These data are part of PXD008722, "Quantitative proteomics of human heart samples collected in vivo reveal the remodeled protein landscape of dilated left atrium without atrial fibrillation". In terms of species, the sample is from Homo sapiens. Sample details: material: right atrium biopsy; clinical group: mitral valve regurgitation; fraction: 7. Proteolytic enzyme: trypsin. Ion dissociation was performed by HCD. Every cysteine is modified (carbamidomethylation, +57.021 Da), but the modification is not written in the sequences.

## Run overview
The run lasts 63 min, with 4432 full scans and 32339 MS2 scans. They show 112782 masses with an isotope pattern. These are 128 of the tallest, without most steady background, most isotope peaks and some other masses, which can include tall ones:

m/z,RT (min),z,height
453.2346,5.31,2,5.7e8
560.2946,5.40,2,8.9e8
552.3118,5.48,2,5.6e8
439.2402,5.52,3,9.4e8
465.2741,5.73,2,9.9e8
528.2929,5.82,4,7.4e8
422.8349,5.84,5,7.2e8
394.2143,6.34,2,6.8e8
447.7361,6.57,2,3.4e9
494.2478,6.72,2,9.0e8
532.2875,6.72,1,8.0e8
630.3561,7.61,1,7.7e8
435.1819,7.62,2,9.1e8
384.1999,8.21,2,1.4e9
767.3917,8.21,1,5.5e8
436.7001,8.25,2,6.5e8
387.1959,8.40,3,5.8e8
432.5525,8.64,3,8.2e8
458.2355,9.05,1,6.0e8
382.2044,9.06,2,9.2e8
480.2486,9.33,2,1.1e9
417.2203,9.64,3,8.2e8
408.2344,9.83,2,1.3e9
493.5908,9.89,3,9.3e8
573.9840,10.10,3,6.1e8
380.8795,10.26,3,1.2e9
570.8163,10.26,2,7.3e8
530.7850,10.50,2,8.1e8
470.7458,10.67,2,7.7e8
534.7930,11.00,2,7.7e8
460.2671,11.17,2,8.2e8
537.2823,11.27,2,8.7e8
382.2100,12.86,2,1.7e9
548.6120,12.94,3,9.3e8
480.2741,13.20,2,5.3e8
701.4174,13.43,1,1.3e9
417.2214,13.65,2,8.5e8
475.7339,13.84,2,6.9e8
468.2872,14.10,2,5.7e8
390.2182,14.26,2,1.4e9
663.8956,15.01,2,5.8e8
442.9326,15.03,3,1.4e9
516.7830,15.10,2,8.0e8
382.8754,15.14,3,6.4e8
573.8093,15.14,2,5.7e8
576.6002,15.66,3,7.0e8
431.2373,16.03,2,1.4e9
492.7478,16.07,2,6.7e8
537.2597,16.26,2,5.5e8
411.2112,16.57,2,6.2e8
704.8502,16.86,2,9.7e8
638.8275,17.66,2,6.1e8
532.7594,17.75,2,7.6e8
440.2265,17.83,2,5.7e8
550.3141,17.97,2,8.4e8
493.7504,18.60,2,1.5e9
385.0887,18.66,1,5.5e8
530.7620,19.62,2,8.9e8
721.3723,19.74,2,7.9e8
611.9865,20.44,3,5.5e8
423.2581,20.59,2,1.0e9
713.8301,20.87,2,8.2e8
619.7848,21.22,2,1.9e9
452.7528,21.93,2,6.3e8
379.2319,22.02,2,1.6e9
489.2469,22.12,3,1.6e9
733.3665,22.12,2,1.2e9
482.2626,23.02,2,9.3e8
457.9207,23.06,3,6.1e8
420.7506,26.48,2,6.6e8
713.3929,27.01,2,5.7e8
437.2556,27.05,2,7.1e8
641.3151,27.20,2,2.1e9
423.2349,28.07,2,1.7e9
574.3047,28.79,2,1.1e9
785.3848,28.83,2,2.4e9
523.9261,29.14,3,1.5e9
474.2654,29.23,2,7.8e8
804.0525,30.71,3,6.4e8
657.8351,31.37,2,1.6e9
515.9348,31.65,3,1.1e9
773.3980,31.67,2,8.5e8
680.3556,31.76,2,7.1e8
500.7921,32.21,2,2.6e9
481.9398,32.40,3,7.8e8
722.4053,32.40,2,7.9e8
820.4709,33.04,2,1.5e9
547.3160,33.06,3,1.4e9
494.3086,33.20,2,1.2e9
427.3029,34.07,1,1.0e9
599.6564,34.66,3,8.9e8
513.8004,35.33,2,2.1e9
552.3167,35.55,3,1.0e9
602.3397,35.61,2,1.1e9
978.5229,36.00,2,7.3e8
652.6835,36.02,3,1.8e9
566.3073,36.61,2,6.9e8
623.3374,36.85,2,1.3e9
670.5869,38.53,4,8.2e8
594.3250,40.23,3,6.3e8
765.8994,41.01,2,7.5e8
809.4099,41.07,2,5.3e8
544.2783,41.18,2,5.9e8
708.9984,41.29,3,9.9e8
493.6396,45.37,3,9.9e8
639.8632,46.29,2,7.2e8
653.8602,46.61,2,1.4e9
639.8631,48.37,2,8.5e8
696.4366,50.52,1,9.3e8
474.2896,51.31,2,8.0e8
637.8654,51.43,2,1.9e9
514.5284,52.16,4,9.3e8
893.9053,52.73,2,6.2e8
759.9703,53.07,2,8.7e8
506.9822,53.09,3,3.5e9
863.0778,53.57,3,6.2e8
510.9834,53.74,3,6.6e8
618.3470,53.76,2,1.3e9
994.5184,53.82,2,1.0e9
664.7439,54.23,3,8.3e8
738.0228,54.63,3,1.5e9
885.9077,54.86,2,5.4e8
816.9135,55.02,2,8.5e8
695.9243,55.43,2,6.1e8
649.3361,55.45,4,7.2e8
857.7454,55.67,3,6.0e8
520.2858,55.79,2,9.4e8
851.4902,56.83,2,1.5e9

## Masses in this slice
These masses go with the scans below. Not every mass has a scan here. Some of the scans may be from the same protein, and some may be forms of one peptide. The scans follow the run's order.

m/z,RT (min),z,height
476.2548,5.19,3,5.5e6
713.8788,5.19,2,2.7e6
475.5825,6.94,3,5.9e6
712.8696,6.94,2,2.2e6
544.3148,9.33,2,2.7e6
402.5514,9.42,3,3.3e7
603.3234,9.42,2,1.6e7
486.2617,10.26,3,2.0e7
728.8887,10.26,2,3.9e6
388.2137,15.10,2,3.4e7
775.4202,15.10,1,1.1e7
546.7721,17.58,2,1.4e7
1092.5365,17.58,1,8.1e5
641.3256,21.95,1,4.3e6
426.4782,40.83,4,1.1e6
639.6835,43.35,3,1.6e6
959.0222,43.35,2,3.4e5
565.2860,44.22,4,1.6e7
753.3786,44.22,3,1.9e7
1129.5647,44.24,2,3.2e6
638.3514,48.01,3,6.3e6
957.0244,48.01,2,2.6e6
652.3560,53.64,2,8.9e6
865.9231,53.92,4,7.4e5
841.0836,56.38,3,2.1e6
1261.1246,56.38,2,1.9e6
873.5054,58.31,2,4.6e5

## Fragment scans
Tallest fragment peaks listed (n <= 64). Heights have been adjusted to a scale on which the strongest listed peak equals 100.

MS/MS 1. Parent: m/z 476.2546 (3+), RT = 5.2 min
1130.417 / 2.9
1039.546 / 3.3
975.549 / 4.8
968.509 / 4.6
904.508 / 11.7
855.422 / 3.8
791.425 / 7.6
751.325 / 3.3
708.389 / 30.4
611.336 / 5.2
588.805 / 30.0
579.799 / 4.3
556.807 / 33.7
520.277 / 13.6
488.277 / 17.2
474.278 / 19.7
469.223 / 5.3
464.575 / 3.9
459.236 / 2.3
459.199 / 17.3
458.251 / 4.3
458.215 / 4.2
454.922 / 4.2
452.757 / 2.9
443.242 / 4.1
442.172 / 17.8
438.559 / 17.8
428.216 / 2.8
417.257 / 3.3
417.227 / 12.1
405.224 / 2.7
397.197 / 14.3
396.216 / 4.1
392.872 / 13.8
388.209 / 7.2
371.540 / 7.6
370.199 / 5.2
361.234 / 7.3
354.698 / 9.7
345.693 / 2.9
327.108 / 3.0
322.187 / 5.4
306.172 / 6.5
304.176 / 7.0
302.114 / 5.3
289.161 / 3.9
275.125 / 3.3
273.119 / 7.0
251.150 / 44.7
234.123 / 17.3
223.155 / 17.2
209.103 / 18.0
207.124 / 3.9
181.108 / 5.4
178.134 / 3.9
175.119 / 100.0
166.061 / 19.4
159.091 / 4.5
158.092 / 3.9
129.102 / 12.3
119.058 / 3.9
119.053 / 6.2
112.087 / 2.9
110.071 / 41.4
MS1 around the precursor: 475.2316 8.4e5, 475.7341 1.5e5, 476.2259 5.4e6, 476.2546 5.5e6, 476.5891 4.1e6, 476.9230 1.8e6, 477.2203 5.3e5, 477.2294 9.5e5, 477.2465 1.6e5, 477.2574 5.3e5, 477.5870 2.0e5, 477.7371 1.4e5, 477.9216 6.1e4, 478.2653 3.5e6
Ion assignments:
175.119  y1
251.150  b2
110.071  immonium H
556.807  y11-CH4SO++
708.389  y7
588.805  y11++
474.278  y5
209.103  int. HA
438.559  y12+++
223.155  a2
488.277  y10-CH4SO++
392.872  y11+++
520.277  y10++
904.508  y9-CH4SO
354.698  y7++
791.425  y8-CH4SO
388.209  b3
306.172  y6++
181.108  int. HA-CO
322.187  int. HAL
469.223  int. HALM(+15.99)
370.199  b3-H2O
611.336  y6
975.549  y10-CH4SO
968.509  y9
454.922  precursor-CH4SO+++
396.216  y8-CH4SO++
158.092  y1-NH3
289.161  y3
855.422  y8
275.125  int. HH
1039.546  y10
417.257  y4
112.087  immonium R-NH3
428.216  y8++
Top hit: LHHALM(+15.99)PHGKGGR (0.99)

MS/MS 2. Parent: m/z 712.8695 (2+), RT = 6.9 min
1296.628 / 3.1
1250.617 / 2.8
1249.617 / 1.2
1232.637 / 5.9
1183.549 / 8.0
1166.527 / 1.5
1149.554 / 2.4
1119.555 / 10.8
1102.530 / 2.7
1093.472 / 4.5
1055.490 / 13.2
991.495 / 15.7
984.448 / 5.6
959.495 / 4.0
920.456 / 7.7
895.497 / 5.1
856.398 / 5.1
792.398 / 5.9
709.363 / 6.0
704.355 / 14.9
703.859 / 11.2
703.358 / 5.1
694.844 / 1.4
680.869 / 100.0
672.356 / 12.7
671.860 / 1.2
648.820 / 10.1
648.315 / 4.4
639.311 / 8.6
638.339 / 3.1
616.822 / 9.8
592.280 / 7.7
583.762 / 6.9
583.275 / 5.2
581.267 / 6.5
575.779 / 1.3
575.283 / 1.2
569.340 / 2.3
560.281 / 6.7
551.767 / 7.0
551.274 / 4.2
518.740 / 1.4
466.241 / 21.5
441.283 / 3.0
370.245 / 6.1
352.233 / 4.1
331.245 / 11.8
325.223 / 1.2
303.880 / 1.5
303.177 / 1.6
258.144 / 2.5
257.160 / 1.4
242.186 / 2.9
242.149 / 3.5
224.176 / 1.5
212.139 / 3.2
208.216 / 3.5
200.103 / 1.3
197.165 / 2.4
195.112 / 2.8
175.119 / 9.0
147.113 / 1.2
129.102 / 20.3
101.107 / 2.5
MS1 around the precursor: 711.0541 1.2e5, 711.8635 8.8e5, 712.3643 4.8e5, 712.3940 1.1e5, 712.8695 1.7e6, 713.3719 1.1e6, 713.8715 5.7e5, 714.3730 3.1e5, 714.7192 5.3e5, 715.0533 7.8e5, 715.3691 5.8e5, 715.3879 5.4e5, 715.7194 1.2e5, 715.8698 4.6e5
Ion assignments:
680.869  precursor-CH4SO++
466.241  y3
991.495  y8-CH4SO
704.355  precursor-NH3++
1055.490  y8
703.859  precursor-H2O++
1119.555  y9-CH4SO
648.820  y10++
616.822  y10-CH4SO++
175.119  y1
1183.549  y9
920.456  y7-CH4SO
592.280  y9++
583.762  y9-NH3++
560.281  y9-CH4SO++
581.267  y4
370.245  b3
709.363  y5
1232.637  y10-CH4SO
792.398  y6-CH4SO
984.448  y7
583.275  y9-H2O++
856.398  y6
895.497  b8-CH4SO
352.233  b3-H2O
959.495  b8
1296.628  y10
441.283  b4
242.186  b2
1250.617  b10
101.107  a1
569.340  b5
303.177  y2
1166.527  y9-NH3
224.176  b2-H2O
Top hit: KLQAQM(+15.99)KDYQR (0.99)

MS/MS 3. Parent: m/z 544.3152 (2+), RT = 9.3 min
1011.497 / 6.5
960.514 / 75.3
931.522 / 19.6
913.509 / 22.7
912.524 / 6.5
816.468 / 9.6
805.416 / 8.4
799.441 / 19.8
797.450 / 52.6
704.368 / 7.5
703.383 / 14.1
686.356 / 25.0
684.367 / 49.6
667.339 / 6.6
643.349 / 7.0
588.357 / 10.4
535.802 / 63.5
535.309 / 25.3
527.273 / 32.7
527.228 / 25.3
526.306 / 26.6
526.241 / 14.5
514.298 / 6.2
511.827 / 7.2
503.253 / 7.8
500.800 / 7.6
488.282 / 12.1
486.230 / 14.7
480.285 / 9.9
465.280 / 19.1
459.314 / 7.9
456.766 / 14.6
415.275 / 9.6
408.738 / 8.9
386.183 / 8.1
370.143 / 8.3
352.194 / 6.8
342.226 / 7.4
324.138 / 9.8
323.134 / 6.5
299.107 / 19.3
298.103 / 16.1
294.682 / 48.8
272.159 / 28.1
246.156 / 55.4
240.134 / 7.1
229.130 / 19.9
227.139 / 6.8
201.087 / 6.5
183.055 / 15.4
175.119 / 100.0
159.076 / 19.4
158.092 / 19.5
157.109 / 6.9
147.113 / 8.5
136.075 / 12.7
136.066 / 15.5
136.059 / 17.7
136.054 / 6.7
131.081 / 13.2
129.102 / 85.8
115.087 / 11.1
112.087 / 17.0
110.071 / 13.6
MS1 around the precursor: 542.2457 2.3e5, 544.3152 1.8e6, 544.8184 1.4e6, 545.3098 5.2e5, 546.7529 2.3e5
Ion assignments:
175.119  y1
535.802  precursor-NH3++
294.682  y4++
272.159  b3
535.309  precursor-H2O++
686.356  y5-NH3
913.509  b8
799.441  y6-NH3
158.092  y1-NH3
159.076  b2
465.280  y7++
112.087  immonium R-NH3
456.766  y7-NH3++
703.383  y5
131.081  a2
588.357  y4
816.468  y6
408.738  y6++
459.314  y3
500.800  y8++
157.109  y1-H2O
352.194  y5++
912.524  y7-NH3
Top hit: SALLDEKRR (0.99)

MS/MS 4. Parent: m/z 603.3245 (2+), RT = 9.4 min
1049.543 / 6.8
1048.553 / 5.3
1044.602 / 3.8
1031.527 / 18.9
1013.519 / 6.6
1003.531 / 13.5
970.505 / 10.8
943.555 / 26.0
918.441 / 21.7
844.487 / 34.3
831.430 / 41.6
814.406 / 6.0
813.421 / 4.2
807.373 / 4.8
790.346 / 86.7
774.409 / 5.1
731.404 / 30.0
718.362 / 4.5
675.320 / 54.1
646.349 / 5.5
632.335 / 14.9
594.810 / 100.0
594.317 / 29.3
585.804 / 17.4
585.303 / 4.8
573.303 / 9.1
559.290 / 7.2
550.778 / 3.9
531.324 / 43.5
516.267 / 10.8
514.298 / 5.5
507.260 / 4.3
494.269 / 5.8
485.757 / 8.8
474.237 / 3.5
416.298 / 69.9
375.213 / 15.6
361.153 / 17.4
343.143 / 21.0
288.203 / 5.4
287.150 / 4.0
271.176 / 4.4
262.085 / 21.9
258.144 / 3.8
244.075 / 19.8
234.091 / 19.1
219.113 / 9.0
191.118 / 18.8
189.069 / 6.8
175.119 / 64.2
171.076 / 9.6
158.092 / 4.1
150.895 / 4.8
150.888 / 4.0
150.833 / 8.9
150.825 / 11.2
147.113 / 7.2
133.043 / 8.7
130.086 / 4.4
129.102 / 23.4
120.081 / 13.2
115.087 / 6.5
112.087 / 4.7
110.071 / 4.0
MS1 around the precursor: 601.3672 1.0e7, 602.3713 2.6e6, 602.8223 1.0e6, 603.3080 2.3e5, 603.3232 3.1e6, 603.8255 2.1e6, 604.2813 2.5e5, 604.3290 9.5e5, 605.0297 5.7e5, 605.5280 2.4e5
Ion assignments:
594.810  precursor-NH3++
790.346  b7
416.298  y3
175.119  y1
675.320  b6
531.324  y4
831.430  y7
594.317  precursor-H2O++
918.441  b8
1031.527  b9
191.118  a2
375.213  b3
1003.531  a9
120.081  immonium F
970.505  y8-NH3
516.267  b9++
219.113  b2
485.757  y8-NH3++
559.290  y9-NH3++
1013.519  b9-H2O
814.406  y7-NH3
494.269  y8++
646.349  y5
514.298  y4-NH3
288.203  y2
774.409  y6
112.087  immonium R-NH3
271.176  y2-NH3
507.260  b9-H2O++
813.421  y7-H2O
158.092  y1-NH3
Top hit: AFRGQDDKIR (0.99)

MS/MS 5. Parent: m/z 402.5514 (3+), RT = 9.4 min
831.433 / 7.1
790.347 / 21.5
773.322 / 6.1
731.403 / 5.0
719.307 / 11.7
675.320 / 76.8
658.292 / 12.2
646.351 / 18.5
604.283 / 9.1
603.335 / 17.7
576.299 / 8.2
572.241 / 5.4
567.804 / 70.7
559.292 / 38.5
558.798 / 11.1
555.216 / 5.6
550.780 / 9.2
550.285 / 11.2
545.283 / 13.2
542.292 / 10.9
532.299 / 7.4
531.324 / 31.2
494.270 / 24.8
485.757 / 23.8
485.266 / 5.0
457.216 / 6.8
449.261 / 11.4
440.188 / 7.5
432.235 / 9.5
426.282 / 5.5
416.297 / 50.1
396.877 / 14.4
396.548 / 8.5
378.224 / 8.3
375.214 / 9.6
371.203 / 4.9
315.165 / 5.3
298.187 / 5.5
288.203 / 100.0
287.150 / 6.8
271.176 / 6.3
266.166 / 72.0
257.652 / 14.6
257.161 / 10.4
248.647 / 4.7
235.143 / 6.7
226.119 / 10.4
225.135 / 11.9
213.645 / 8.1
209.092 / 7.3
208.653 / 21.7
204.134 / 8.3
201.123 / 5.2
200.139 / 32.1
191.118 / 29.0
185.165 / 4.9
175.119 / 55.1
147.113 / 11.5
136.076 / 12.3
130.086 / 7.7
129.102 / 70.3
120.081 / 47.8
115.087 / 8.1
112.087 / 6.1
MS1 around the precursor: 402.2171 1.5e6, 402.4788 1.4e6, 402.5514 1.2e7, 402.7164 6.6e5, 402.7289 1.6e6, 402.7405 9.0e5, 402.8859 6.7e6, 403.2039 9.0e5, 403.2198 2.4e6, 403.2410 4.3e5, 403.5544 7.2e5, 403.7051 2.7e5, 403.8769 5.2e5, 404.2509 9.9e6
The same neutral mass as scan 4, at another charge and at about the same time. The peaks in common include that scan's b7, y1, y2, y3, y4, y5, y7 and y8++.
Ion assignments:
288.203  y2
675.320  b6
266.166  y4++
567.804  y9++
175.119  y1
416.297  y3
120.081  immonium F
559.292  y9-NH3++
200.139  y3-NH3++
531.324  y4
191.118  a2
494.270  y8++
485.757  y8-NH3++
208.653  y3++
790.347  b7
646.351  y5
257.652  y4-NH3++
396.877  precursor-NH3+++
658.292  b6-NH3
558.798  y9-H2O++
257.161  y4-H2O++
375.214  b3
432.235  b4
396.548  precursor-H2O+++
831.433  y7
457.216  int. RGQD
271.176  y2-NH3
773.322  b7-NH3
112.087  immonium R-NH3
315.165  y5-NH3++
485.266  y8-H2O++
Top hit: AFRGQDDKIR (0.99)

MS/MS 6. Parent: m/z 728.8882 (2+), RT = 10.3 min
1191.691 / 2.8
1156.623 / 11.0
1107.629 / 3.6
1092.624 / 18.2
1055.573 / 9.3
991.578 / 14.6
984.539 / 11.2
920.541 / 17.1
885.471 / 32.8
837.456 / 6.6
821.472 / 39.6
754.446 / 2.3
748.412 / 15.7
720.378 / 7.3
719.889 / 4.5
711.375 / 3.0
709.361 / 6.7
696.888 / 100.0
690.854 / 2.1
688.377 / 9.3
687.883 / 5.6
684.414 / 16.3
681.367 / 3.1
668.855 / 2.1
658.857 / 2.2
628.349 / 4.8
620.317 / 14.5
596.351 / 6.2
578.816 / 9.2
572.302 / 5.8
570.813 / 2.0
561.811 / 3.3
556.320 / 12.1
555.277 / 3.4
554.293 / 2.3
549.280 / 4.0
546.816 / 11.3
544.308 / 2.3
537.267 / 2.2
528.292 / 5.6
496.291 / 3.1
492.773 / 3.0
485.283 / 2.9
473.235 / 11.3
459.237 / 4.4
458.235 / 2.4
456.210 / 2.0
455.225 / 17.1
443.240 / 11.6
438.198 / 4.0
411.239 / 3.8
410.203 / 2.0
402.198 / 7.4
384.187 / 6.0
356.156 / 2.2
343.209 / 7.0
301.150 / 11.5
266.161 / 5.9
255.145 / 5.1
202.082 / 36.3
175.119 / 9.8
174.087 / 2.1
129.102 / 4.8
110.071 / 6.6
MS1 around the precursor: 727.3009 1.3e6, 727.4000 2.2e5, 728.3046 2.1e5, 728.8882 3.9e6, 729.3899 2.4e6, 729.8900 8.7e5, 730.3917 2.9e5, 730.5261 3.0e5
Ion assignments:
696.888  precursor-CH4SO++
821.472  y7-CH4SO
202.082  b2
885.471  y7
1092.624  y10-CH4SO
455.225  b5-H2O
920.541  y8-CH4SO
684.414  y6-CH4SO
748.412  y6
991.578  y9-CH4SO
620.317  y5
556.320  y5-CH4SO
443.240  y7++
301.150  b3
473.235  b5
546.816  y10-CH4SO++
984.539  y8
1156.623  y10
175.119  y1
1055.573  y9
578.816  y10++
402.198  b4
720.378  precursor-NH3++
709.361  b7
837.456  b8
110.071  immonium H
596.351  y11-CH4SO++
384.187  b4-H2O
266.161  int. HK
572.302  b6
528.292  y9++
628.349  y11++
719.889  precursor-H2O++
549.280  y4
411.239  y7-CH4SO++
555.277  b6-NH3
496.291  y9-CH4SO++
681.367  a7
492.773  y8++
485.283  y4-CH4SO
1191.691  y11-CH4SO
544.308  a6
554.293  b6-H2O
174.087  a2
456.210  b5-NH3
Top hit: SNVTAVHKANIM(+15.99)R (0.99)

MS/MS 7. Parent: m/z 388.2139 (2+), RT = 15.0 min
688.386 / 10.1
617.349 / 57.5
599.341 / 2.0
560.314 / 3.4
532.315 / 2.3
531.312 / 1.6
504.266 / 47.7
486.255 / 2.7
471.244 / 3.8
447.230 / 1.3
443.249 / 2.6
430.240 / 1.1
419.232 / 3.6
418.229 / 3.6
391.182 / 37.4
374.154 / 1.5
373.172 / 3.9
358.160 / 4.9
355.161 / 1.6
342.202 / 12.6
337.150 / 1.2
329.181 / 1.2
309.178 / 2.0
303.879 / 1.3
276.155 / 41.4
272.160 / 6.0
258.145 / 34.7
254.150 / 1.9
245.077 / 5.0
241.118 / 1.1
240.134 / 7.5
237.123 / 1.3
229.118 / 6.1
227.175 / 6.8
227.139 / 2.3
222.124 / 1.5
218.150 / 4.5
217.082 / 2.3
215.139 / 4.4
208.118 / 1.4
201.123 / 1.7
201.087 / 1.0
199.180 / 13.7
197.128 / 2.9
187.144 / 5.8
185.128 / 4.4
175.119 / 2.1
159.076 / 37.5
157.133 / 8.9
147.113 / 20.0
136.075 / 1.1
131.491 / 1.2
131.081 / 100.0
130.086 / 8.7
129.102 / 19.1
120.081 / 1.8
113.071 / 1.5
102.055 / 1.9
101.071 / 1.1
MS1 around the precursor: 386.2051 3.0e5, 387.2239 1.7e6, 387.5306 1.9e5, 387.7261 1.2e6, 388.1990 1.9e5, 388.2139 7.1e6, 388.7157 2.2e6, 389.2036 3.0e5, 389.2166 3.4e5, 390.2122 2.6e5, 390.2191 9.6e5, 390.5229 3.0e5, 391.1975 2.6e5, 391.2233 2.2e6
Against scan 3, this peptide measures about 312.20 Da lighter. Shared peaks include that scan's b2 and b3. Shifted by that mass, divided by the ion's charge: scan 3's y3 to 147.113 (y1 here), y4 to 276.155 (y2 here), y5 to 391.182 (y3 here), y6 to 504.266 (y4 here), y7++ to 309.178 (y5++ here).
Ion assignments:
131.081  a2
617.349  y5
504.266  y4
276.155  y2
159.076  b2
391.182  y3
258.145  y2-H2O
147.113  y1
129.102  y1-H2O
199.180  int. LL-CO
342.202  int. LLD
688.386  y6
157.133  int. AL-CO
130.086  y1-NH3
227.175  int. LL
229.118  int. LD
272.160  b3
245.077  int. DE
358.160  int. LDE
185.128  int. AL
373.172  y3-H2O
471.244  int. LLDE
486.255  y4-H2O
217.082  int. DE-CO
599.341  y5-H2O
309.178  y5++
102.055  immonium E
254.150  b3-H2O
201.123  int. LD-CO
374.154  y3-NH3
Top hit: SALLDEK (0.99)

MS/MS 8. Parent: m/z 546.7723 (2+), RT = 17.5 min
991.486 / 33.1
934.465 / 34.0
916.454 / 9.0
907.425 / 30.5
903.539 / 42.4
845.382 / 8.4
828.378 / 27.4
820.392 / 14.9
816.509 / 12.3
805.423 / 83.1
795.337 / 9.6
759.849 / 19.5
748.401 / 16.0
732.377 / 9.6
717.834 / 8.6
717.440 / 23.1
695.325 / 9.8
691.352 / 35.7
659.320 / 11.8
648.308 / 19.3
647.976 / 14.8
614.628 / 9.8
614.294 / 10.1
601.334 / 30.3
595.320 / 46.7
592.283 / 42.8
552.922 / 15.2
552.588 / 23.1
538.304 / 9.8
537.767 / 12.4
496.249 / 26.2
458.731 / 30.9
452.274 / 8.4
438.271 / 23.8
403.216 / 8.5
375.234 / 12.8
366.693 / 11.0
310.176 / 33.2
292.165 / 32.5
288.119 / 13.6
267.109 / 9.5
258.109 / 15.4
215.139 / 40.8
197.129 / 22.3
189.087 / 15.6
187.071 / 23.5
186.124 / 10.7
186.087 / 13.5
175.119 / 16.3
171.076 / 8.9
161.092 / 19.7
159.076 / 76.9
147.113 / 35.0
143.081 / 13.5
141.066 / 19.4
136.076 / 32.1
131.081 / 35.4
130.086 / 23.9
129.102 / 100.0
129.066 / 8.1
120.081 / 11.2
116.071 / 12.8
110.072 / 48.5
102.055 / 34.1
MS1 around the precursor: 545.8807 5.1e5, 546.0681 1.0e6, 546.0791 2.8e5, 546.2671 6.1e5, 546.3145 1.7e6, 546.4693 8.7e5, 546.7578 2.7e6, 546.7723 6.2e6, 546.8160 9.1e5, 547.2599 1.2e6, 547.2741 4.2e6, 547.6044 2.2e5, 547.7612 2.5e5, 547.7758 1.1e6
Ion assignments:
129.102  y1-H2O
805.423  y6
159.076  b2
131.081  a2
147.113  y1
102.055  immonium E
934.465  y7
310.176  y2
991.486  y8
292.165  y2-H2O
136.076  immonium Y
458.731  y7-H2O++
601.334  y4
496.249  y8++
130.086  y1-NH3
438.271  y3
141.066  b2-H2O
748.401  y5
288.119  b3
537.767  precursor-H2O++
120.081  immonium F
916.454  y7-H2O
403.216  y6++
Top hit: TGEGFYKYK (0.99)

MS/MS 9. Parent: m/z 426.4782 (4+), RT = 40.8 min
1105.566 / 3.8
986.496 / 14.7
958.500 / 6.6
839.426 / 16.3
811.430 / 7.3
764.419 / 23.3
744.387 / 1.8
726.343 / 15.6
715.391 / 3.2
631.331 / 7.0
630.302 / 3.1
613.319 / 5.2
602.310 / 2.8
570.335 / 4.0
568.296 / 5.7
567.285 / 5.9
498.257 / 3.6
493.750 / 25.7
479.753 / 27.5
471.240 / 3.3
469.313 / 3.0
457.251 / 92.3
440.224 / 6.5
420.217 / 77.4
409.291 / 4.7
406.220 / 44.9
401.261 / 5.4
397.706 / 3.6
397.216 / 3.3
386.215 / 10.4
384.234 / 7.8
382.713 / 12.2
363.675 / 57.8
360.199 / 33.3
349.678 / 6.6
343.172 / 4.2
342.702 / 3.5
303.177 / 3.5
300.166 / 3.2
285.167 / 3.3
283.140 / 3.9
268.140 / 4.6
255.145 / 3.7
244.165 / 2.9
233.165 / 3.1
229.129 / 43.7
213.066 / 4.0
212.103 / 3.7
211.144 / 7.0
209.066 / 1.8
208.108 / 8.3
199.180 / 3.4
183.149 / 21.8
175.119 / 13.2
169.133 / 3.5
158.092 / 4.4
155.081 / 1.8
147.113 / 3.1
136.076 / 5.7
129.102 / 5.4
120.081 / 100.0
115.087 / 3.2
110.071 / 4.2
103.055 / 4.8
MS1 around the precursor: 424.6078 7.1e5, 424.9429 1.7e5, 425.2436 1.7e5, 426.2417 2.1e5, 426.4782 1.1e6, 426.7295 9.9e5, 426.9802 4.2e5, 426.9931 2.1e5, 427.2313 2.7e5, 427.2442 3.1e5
Ion assignments:
120.081  immonium F
457.251  y5
420.217  b8++
363.675  b7++
229.129  y5++
360.199  y4
493.750  b9++
183.149  int. LP-CO
839.426  b8
726.343  b7
986.496  b9
175.119  y1
811.430  a8
211.144  int. LP
958.500  a9
440.224  y5-NH3
567.285  b10++
158.092  y1-NH3
343.172  y4-NH3
110.071  immonium H
570.335  y6
283.140  int. PGGA
212.103  int. PGG
498.257  b4
303.177  y3
285.167  y3-H2O
155.081  int. PG
Top hit: GRFHGGNLFFLPGGAR (0.99)

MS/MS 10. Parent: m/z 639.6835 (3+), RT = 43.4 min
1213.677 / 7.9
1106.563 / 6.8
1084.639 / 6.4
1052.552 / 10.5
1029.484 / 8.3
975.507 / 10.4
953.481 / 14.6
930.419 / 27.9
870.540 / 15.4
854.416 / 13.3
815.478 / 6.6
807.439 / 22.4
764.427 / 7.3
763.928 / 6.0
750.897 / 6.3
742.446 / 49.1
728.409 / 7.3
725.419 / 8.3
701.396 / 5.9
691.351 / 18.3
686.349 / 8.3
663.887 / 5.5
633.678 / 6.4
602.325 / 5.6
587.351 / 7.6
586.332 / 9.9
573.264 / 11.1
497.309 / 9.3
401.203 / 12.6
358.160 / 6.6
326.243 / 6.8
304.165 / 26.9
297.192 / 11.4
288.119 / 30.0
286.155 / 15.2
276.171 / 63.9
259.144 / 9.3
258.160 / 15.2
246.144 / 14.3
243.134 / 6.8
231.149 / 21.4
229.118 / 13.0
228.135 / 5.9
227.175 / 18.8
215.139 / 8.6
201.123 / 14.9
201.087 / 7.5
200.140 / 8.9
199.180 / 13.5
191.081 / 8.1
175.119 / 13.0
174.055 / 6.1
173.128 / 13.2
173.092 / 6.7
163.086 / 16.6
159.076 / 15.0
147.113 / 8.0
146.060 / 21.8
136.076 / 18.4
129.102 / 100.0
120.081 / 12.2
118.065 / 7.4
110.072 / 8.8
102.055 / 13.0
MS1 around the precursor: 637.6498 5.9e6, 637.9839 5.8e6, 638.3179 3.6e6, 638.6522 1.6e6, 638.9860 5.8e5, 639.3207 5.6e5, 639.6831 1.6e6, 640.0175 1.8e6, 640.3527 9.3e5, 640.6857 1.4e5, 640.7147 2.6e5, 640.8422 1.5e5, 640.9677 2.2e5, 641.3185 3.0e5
Ion assignments:
276.171  a2
742.446  y7
288.119  int. SAE
930.419  b8-H2O
304.165  b2
807.439  y15++
163.086  a1
870.540  y8
286.155  b2-H2O
246.144  y2
102.055  immonium E
229.118  y2-NH3
401.203  int. LSAE
297.192  int. KPA
573.264  b5-H2O
497.309  int. PAKTV
1029.484  b9-H2O
686.349  b6-H2O
725.419  y7-NH3
1213.677  y11
728.409  y13++
764.427  y14++ isotope
358.160  int. IED
633.678  precursor-H2O+++
1084.639  y10
763.928  y14++
228.135  y2-H2O
663.887  y12++
Top hit: W(+3.99)LSAEIEDVKPAKTVNI (0.90)

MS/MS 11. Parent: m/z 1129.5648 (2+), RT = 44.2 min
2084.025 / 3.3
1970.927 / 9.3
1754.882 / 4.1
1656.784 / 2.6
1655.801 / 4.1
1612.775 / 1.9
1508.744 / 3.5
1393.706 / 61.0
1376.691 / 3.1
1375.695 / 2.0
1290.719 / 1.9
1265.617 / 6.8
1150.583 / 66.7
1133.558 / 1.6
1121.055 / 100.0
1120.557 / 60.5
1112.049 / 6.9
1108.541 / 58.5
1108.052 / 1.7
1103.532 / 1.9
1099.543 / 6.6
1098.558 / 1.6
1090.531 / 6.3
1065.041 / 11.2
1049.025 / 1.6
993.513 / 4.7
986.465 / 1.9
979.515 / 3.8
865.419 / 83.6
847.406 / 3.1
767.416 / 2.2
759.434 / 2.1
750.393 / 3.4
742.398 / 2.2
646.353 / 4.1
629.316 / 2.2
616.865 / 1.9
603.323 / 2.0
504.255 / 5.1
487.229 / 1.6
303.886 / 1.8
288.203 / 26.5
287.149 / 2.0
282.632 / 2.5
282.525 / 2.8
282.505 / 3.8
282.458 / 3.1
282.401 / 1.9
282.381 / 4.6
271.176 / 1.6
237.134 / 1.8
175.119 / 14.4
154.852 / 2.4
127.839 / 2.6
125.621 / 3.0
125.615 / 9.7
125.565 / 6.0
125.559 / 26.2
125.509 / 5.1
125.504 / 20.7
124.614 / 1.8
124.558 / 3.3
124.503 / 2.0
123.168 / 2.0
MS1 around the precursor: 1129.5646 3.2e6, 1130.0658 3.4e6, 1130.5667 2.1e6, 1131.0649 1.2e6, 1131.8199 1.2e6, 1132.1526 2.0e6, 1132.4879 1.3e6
Ion assignments:
1121.055  precursor-NH3++
865.419  b7
1150.583  y11
1393.706  y13
1120.557  precursor-H2O++
1108.541  b9
288.203  y2
175.119  y1
1065.041  y19++
1970.927  b18
1265.617  y12
1090.531  b9-H2O
504.255  b4
993.513  b8
1655.801  y15
646.353  y6
1754.882  y16
979.515  y9
1508.744  y14
750.393  b6
847.406  b7-H2O
1376.691  y13-NH3
759.434  y7
603.323  b5
1375.695  y13-H2O
1612.775  b14
271.176  y2-NH3
1133.558  y11-NH3
487.229  b4-NH3
Top hit: EAFRVFDKDGNGYISAAELR (0.99)

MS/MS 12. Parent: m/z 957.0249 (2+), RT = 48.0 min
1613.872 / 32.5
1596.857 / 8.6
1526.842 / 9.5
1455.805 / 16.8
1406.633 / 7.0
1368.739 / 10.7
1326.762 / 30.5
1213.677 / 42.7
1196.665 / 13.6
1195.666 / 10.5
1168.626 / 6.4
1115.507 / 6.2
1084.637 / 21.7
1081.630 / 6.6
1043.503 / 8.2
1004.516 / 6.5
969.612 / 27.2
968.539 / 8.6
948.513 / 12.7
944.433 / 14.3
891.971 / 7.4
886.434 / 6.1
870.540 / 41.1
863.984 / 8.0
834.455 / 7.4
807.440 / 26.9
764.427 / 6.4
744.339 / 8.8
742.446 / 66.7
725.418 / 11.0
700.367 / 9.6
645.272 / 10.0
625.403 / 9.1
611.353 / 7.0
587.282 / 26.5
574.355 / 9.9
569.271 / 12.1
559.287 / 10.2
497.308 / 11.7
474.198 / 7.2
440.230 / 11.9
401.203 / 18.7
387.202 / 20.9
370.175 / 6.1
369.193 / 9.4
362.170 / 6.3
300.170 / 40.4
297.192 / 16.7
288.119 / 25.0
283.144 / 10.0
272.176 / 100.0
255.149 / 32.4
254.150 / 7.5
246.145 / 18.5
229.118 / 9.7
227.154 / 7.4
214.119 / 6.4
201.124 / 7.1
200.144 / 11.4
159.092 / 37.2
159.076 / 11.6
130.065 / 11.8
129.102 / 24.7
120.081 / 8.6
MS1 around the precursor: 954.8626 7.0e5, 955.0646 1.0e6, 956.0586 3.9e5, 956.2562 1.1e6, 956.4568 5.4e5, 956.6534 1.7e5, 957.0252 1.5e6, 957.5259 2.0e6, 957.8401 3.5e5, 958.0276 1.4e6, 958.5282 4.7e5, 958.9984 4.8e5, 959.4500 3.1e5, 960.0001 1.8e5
Compared with scan 10, the neutral mass is about 3.99 Da lighter. The peaks in common include scan 10's y2, y7, y8, y10, y11 and y15++. Moved by the same mass: that scan's b2 to 300.170.
Ion assignments:
272.176  a2
742.446  y7
1213.677  y11
870.540  y8
300.170  b2
159.092  immonium W
1613.872  y15
1326.762  y12
969.612  y9
807.440  y15++
587.282  b5
288.119  int. SAE
1084.637  y10
387.202  b3
401.203  int. LSAE
246.145  y2
1455.805  y13
297.192  int. KPA
944.433  b8
1196.665  y11-H2O isotope
948.513  precursor-NH3++
569.271  b5-H2O
440.230  b4-H2O
497.308  int. PAKTV
159.076  int. SA
725.418  y7-NH3
1195.666  y11-H2O
559.287  a5
574.355  y5
229.118  y2-NH3
700.367  b6
1526.842  y14
369.193  b3-H2O
1596.857  y15-NH3
1043.503  b9
863.984  y16++
834.455  b15++
201.124  int. LS
611.353  int. PAKTVN
214.119  int. VN
Top hit: WLSAEIEDVKPAKTVNI (0.99)

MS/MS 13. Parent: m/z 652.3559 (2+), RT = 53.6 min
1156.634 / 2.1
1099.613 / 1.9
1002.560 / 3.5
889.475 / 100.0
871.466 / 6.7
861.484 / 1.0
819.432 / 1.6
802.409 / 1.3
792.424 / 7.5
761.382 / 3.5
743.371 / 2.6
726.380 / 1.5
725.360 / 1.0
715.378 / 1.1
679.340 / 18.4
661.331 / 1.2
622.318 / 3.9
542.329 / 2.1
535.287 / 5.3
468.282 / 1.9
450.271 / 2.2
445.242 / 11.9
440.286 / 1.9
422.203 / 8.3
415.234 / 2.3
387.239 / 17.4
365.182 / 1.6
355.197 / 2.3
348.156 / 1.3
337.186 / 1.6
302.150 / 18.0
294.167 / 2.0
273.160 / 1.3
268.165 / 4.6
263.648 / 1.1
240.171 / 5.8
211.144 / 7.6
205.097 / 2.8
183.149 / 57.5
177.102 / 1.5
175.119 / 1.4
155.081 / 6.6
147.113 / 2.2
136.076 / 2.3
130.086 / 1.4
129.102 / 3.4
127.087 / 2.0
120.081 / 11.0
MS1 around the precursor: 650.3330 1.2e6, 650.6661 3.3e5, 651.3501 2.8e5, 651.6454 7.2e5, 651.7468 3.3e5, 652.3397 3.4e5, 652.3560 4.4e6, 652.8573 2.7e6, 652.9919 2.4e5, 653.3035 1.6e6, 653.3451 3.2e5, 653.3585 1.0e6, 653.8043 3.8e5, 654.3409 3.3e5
Ion assignments:
889.475  y8
183.149  int. PI-CO
679.340  y6
302.150  b3
387.239  a4
445.242  y8++
120.081  immonium F
422.203  y3
211.144  int. PI
792.424  y7
871.466  y8-H2O
155.081  int. GP
535.287  y4
268.165  int. GPI
622.318  y5
1002.560  y9
129.102  y1-H2O
205.097  b2
415.234  b4
355.197  int. PLGS
147.113  y1
1156.634  y11
127.087  int. GP-CO
1099.613  y10
468.282  int. PLGSL
365.182  y2
177.102  a2
130.086  y1-NH3
348.156  y2-NH3
661.331  y6-H2O
Top hit: FGPIPLGSLGW(+31.99)K (0.90)

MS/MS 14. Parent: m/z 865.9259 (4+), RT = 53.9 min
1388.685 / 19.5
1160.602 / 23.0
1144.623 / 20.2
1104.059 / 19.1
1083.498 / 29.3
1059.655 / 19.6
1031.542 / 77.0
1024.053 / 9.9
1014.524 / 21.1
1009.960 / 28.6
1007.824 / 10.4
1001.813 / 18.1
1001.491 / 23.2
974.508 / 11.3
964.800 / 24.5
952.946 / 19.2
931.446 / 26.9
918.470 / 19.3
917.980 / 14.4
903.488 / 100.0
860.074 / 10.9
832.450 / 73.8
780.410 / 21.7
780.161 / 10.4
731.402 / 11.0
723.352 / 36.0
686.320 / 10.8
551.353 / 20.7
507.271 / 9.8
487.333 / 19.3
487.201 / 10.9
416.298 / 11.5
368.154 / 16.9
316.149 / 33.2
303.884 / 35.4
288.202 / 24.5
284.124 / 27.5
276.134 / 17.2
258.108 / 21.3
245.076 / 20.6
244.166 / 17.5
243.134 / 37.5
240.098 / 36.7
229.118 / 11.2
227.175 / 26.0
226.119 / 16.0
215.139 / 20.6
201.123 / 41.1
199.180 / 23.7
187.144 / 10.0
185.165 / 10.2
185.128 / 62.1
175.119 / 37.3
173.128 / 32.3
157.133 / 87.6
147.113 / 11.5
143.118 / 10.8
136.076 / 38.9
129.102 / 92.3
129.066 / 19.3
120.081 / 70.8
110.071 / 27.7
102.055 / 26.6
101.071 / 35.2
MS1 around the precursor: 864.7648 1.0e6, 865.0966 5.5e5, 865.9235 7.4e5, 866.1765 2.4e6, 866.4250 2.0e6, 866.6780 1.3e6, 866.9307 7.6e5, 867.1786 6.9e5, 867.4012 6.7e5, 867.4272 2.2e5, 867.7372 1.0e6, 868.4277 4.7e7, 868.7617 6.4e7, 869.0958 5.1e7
Ion assignments:
903.488  y8
157.133  a2
1031.542  y9
832.450  y7
185.128  b2
175.119  y1
101.071  immonium Q
931.446  y23+++
102.055  immonium E
288.202  y2
1001.491  y17++
1014.524  y9-NH3
1144.623  y10
1388.685  y12
487.333  y4
416.298  y3
731.402  y6
487.201  int. ELED
507.271  y9-H2O++
Top hit: ALEQQVEEM(+15.99)RTQLEELEDELQATEDAKLR (0.90)

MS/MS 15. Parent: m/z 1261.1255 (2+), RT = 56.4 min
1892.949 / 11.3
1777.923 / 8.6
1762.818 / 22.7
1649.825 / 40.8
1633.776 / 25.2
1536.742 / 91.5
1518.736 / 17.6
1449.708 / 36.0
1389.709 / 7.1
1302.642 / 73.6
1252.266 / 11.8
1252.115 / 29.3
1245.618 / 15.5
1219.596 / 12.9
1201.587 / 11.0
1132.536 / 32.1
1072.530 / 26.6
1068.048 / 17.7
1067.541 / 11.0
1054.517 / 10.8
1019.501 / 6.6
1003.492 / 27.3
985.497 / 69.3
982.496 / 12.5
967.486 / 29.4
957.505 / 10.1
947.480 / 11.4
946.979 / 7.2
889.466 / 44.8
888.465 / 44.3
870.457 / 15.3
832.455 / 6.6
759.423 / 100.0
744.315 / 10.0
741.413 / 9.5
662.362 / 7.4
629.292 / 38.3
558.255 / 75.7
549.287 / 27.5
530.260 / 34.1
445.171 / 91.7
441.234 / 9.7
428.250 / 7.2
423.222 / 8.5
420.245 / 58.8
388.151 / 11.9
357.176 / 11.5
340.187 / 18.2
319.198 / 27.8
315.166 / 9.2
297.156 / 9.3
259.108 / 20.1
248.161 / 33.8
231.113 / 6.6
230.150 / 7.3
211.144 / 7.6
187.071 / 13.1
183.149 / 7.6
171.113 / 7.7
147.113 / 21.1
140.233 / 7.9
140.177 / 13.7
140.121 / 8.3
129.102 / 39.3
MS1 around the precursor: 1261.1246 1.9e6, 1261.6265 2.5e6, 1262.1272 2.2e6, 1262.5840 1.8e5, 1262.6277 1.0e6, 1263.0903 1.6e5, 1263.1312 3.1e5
Ion assignments:
759.423  y7
445.171  b4
1536.742  y14
558.255  b5
1302.642  y12
985.497  b9
420.245  y4
889.466  y16++
888.465  y8
1649.825  y15
129.102  y1-H2O
629.292  b6
1449.708  y13
530.260  a5
248.161  y2
1132.536  y10
967.486  b9-H2O
1252.115  precursor-H2O++
319.198  y3
549.287  y5
1003.492  y9
1072.530  b10
1633.776  b15
1762.818  b16
147.113  y1
259.108  b2
340.187  int. EPL
1068.048  y20++ isotope
1518.736  b14
1245.618  y11
870.457  y8-H2O
187.071  int. EG
1219.596  b11
982.496  y18++
388.151  b3
357.176  int. GLAD
947.480  y17++ isotope
1892.949  y17
1067.541  y20++
1201.587  b11-H2O
1054.517  b10-H2O
957.505  a9
744.315  b7
441.234  int. PLET
741.413  y7-H2O
315.166  int. ADK
1777.923  y16
171.113  int. GL
183.149  int. PL-CO
211.144  int. PL
230.150  y2-H2O
428.250  int. LADK
946.979  y17++
1389.709  b13
231.113  a2
Top hit: (-17.03)-QFEGLADKLSFGLEDEPLETATK (0.99)

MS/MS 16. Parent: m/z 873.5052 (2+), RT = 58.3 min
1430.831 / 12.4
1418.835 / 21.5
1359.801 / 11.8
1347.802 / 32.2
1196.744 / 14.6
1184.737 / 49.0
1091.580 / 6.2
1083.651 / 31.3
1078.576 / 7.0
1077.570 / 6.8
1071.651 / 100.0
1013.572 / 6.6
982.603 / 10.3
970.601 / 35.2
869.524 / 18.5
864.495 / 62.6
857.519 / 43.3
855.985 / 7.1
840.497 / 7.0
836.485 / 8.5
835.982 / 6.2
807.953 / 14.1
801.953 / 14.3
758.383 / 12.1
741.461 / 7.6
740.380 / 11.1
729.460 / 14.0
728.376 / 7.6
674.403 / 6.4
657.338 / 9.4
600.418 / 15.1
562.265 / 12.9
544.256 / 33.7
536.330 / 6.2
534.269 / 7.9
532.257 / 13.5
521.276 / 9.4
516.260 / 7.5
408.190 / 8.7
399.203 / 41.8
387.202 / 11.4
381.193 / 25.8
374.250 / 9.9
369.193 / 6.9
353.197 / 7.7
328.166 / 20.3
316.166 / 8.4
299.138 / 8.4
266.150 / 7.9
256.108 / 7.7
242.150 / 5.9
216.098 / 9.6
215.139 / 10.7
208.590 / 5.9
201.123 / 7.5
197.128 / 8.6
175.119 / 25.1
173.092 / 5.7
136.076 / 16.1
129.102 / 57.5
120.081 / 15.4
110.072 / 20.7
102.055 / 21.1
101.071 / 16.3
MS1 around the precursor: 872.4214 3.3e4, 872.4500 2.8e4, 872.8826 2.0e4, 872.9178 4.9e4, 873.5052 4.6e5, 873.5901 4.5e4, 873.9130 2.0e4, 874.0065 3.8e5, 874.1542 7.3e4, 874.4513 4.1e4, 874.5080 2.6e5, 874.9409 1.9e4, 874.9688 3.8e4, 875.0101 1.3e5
Ion assignments:
1071.651  y9
864.495  precursor-H2O++
1184.737  y10
857.519  y7
399.203  b3
970.601  y8
544.256  b4-H2O
1347.802  y11
381.193  b3-H2O
175.119  y1
1418.835  y12
102.055  immonium E
328.166  b2
101.071  immonium Q
136.076  immonium Y
600.418  y5
729.460  y6
562.265  b4
758.383  b6-H2O
215.139  int. LT
374.250  y3
657.338  b5-H2O
197.128  int. LT-H2O
534.269  a4
840.497  y7-NH3
674.403  y11++
536.330  y9++
242.150  int. IQ
Top hit: (+27.99)-LWAYLTIQELLAKR (0.65)

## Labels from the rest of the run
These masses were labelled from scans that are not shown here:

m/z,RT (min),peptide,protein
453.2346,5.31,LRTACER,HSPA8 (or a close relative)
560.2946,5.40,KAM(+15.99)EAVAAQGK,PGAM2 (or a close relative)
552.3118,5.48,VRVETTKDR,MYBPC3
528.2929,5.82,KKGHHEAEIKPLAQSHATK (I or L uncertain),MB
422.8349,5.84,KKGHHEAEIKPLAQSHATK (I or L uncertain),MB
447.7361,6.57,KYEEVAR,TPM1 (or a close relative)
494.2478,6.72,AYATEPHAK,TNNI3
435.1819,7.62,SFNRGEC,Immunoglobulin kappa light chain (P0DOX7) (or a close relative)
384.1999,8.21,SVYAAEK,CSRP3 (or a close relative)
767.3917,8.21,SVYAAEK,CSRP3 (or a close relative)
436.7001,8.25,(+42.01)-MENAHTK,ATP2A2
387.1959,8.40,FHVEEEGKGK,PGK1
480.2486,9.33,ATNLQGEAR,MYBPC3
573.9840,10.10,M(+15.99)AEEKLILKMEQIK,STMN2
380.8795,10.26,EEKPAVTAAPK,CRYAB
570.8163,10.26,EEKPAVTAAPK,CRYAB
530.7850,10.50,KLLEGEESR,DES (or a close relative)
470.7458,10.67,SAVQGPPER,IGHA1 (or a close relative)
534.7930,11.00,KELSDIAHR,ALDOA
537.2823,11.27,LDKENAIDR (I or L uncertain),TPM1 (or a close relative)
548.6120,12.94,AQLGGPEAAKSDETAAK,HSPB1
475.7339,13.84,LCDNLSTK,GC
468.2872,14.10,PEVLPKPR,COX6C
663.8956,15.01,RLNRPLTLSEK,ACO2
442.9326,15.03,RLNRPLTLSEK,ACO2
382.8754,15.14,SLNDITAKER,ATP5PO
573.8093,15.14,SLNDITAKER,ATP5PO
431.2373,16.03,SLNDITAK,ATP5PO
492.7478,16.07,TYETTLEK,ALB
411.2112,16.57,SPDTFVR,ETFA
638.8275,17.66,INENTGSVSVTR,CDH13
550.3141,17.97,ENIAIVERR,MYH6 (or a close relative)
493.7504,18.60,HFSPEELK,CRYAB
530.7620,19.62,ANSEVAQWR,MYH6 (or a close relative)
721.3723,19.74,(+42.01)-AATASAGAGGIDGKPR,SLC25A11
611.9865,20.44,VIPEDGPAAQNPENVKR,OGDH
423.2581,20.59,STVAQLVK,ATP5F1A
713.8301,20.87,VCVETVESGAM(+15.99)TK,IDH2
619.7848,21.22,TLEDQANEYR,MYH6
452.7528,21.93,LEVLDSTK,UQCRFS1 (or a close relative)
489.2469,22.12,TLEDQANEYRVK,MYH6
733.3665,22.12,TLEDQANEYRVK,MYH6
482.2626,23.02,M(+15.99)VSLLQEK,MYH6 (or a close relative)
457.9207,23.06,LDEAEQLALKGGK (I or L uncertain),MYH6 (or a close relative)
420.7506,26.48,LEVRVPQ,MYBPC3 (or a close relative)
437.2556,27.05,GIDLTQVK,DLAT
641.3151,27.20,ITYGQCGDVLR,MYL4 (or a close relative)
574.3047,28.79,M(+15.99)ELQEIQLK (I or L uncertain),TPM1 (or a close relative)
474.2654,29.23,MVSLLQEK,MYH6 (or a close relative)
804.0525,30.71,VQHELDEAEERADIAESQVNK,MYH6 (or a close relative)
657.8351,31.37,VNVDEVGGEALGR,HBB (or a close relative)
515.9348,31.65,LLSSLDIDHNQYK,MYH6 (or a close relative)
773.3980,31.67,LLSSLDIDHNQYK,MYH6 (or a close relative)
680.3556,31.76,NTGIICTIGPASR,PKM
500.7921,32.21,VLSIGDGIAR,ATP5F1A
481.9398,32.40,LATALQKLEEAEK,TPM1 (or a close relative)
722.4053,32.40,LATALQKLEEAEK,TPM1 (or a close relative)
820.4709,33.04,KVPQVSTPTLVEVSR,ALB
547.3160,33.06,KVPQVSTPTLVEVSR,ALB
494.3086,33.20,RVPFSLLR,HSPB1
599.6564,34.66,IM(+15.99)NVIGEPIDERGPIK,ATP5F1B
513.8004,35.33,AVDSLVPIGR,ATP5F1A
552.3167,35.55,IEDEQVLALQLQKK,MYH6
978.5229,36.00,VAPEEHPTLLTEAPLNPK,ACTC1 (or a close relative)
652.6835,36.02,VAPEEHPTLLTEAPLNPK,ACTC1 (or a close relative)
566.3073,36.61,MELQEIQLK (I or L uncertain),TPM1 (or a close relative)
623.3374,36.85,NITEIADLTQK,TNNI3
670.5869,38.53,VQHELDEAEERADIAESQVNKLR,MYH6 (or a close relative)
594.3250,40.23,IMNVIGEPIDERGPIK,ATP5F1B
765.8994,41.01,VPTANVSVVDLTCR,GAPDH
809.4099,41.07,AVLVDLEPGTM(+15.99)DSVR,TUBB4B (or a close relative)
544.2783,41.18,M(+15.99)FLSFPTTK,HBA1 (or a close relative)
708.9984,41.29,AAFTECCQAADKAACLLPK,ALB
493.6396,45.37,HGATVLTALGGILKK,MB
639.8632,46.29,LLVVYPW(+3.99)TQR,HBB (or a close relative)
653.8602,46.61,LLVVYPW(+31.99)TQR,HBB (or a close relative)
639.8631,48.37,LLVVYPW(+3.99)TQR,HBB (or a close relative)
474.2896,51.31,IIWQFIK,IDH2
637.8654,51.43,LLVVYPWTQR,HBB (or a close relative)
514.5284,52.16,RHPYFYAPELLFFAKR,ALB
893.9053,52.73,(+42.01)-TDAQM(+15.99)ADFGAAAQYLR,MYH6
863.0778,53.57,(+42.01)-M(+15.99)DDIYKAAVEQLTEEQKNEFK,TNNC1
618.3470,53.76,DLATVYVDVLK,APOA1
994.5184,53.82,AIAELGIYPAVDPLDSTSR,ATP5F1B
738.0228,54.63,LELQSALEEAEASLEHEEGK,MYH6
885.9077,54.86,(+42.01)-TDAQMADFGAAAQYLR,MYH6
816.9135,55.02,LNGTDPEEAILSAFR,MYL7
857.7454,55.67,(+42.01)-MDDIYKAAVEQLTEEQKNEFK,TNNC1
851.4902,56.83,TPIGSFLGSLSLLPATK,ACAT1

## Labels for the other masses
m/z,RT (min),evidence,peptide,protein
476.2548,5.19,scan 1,LHHALM(+15.99)PHGKGGR,NDUFA9
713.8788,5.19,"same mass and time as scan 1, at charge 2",LHHALM(+15.99)PHGKGGR,NDUFA9
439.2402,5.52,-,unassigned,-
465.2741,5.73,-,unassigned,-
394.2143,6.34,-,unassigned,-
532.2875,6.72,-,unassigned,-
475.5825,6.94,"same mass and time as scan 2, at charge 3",KLQAQM(+15.99)KDYQR,MYH10
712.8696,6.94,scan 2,KLQAQM(+15.99)KDYQR,MYH10
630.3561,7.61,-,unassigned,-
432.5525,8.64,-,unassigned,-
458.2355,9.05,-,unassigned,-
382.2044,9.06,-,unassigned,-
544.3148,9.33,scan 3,SALLDEKRR,MYH10
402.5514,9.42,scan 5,AFRGQDDKIR,EHD4
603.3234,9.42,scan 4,AFRGQDDKIR,EHD4
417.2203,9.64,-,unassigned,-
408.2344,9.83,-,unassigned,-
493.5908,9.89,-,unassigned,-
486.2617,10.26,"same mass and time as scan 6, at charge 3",SNVTAVHKANIM(+15.99)R,IDH3A
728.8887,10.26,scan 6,SNVTAVHKANIM(+15.99)R,IDH3A
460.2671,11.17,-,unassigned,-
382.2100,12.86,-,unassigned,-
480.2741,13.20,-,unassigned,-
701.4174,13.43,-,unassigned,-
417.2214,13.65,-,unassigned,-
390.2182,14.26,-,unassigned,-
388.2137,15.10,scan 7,SALLDEK,MYH10 (or a close relative)
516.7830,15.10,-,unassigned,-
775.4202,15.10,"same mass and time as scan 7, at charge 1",SALLDEK,MYH10 (or a close relative)
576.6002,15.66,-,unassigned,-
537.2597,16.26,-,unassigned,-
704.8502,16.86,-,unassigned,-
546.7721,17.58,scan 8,TGEGFYKYK,HADH
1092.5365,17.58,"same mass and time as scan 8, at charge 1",TGEGFYKYK,HADH
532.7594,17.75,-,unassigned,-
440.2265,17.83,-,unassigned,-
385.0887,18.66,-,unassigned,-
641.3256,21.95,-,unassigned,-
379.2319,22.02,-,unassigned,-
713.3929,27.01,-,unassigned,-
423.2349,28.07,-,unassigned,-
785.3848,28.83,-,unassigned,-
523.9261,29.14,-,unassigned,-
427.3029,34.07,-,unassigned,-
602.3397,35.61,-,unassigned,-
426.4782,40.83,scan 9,GRFHGGNLFFLPGGAR,GFER
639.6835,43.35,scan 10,W(+3.99)LSAEIEDVKPAKTVNI,NDUFA9
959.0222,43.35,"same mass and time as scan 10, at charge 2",W(+3.99)LSAEIEDVKPAKTVNI,NDUFA9
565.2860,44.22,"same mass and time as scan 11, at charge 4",EAFRVFDKDGNGYISAAELR,CALM1
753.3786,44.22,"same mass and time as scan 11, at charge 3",EAFRVFDKDGNGYISAAELR,CALM1
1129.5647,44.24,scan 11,EAFRVFDKDGNGYISAAELR,CALM1
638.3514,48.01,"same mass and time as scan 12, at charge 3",WLSAEIEDVKPAKTVNI,NDUFA9
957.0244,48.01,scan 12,WLSAEIEDVKPAKTVNI,NDUFA9
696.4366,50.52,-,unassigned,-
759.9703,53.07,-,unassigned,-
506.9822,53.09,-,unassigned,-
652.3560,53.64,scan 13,FGPIPLGSLGW(+31.99)K,NDUFA9
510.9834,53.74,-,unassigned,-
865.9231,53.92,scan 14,ALEQQVEEM(+15.99)RTQLEELEDELQATEDAKLR,MYH10
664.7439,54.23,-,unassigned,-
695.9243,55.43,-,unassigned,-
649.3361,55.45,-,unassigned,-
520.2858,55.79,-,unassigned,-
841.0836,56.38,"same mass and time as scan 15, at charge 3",(-17.03)-QFEGLADKLSFGLEDEPLETATK,ERLIN2
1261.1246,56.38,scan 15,(-17.03)-QFEGLADKLSFGLEDEPLETATK,ERLIN2
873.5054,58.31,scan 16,(+27.99)-LWAYLTIQELLAKR (uncertain),"ITIH1, if the peptide is right"

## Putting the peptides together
- Scans 1, 10, 12 and 13: 3 peptides of NADH dehydrogenase [ubiquinone] 1 alpha subcomplex subunit 9, mitochondrial (NDUFA9, Q16795). These scans cover residues 36-48, 223-234 and 361-377 of its 377 residues.
- Scans 2, 3, 7 and 14: 4 peptides of Myosin-10 (MYH10, P35580). These scans cover residues 1536-1564, 1649-1659 and 1725-1733 of its 1976 residues. 1 of the peptides could also come from a close relative.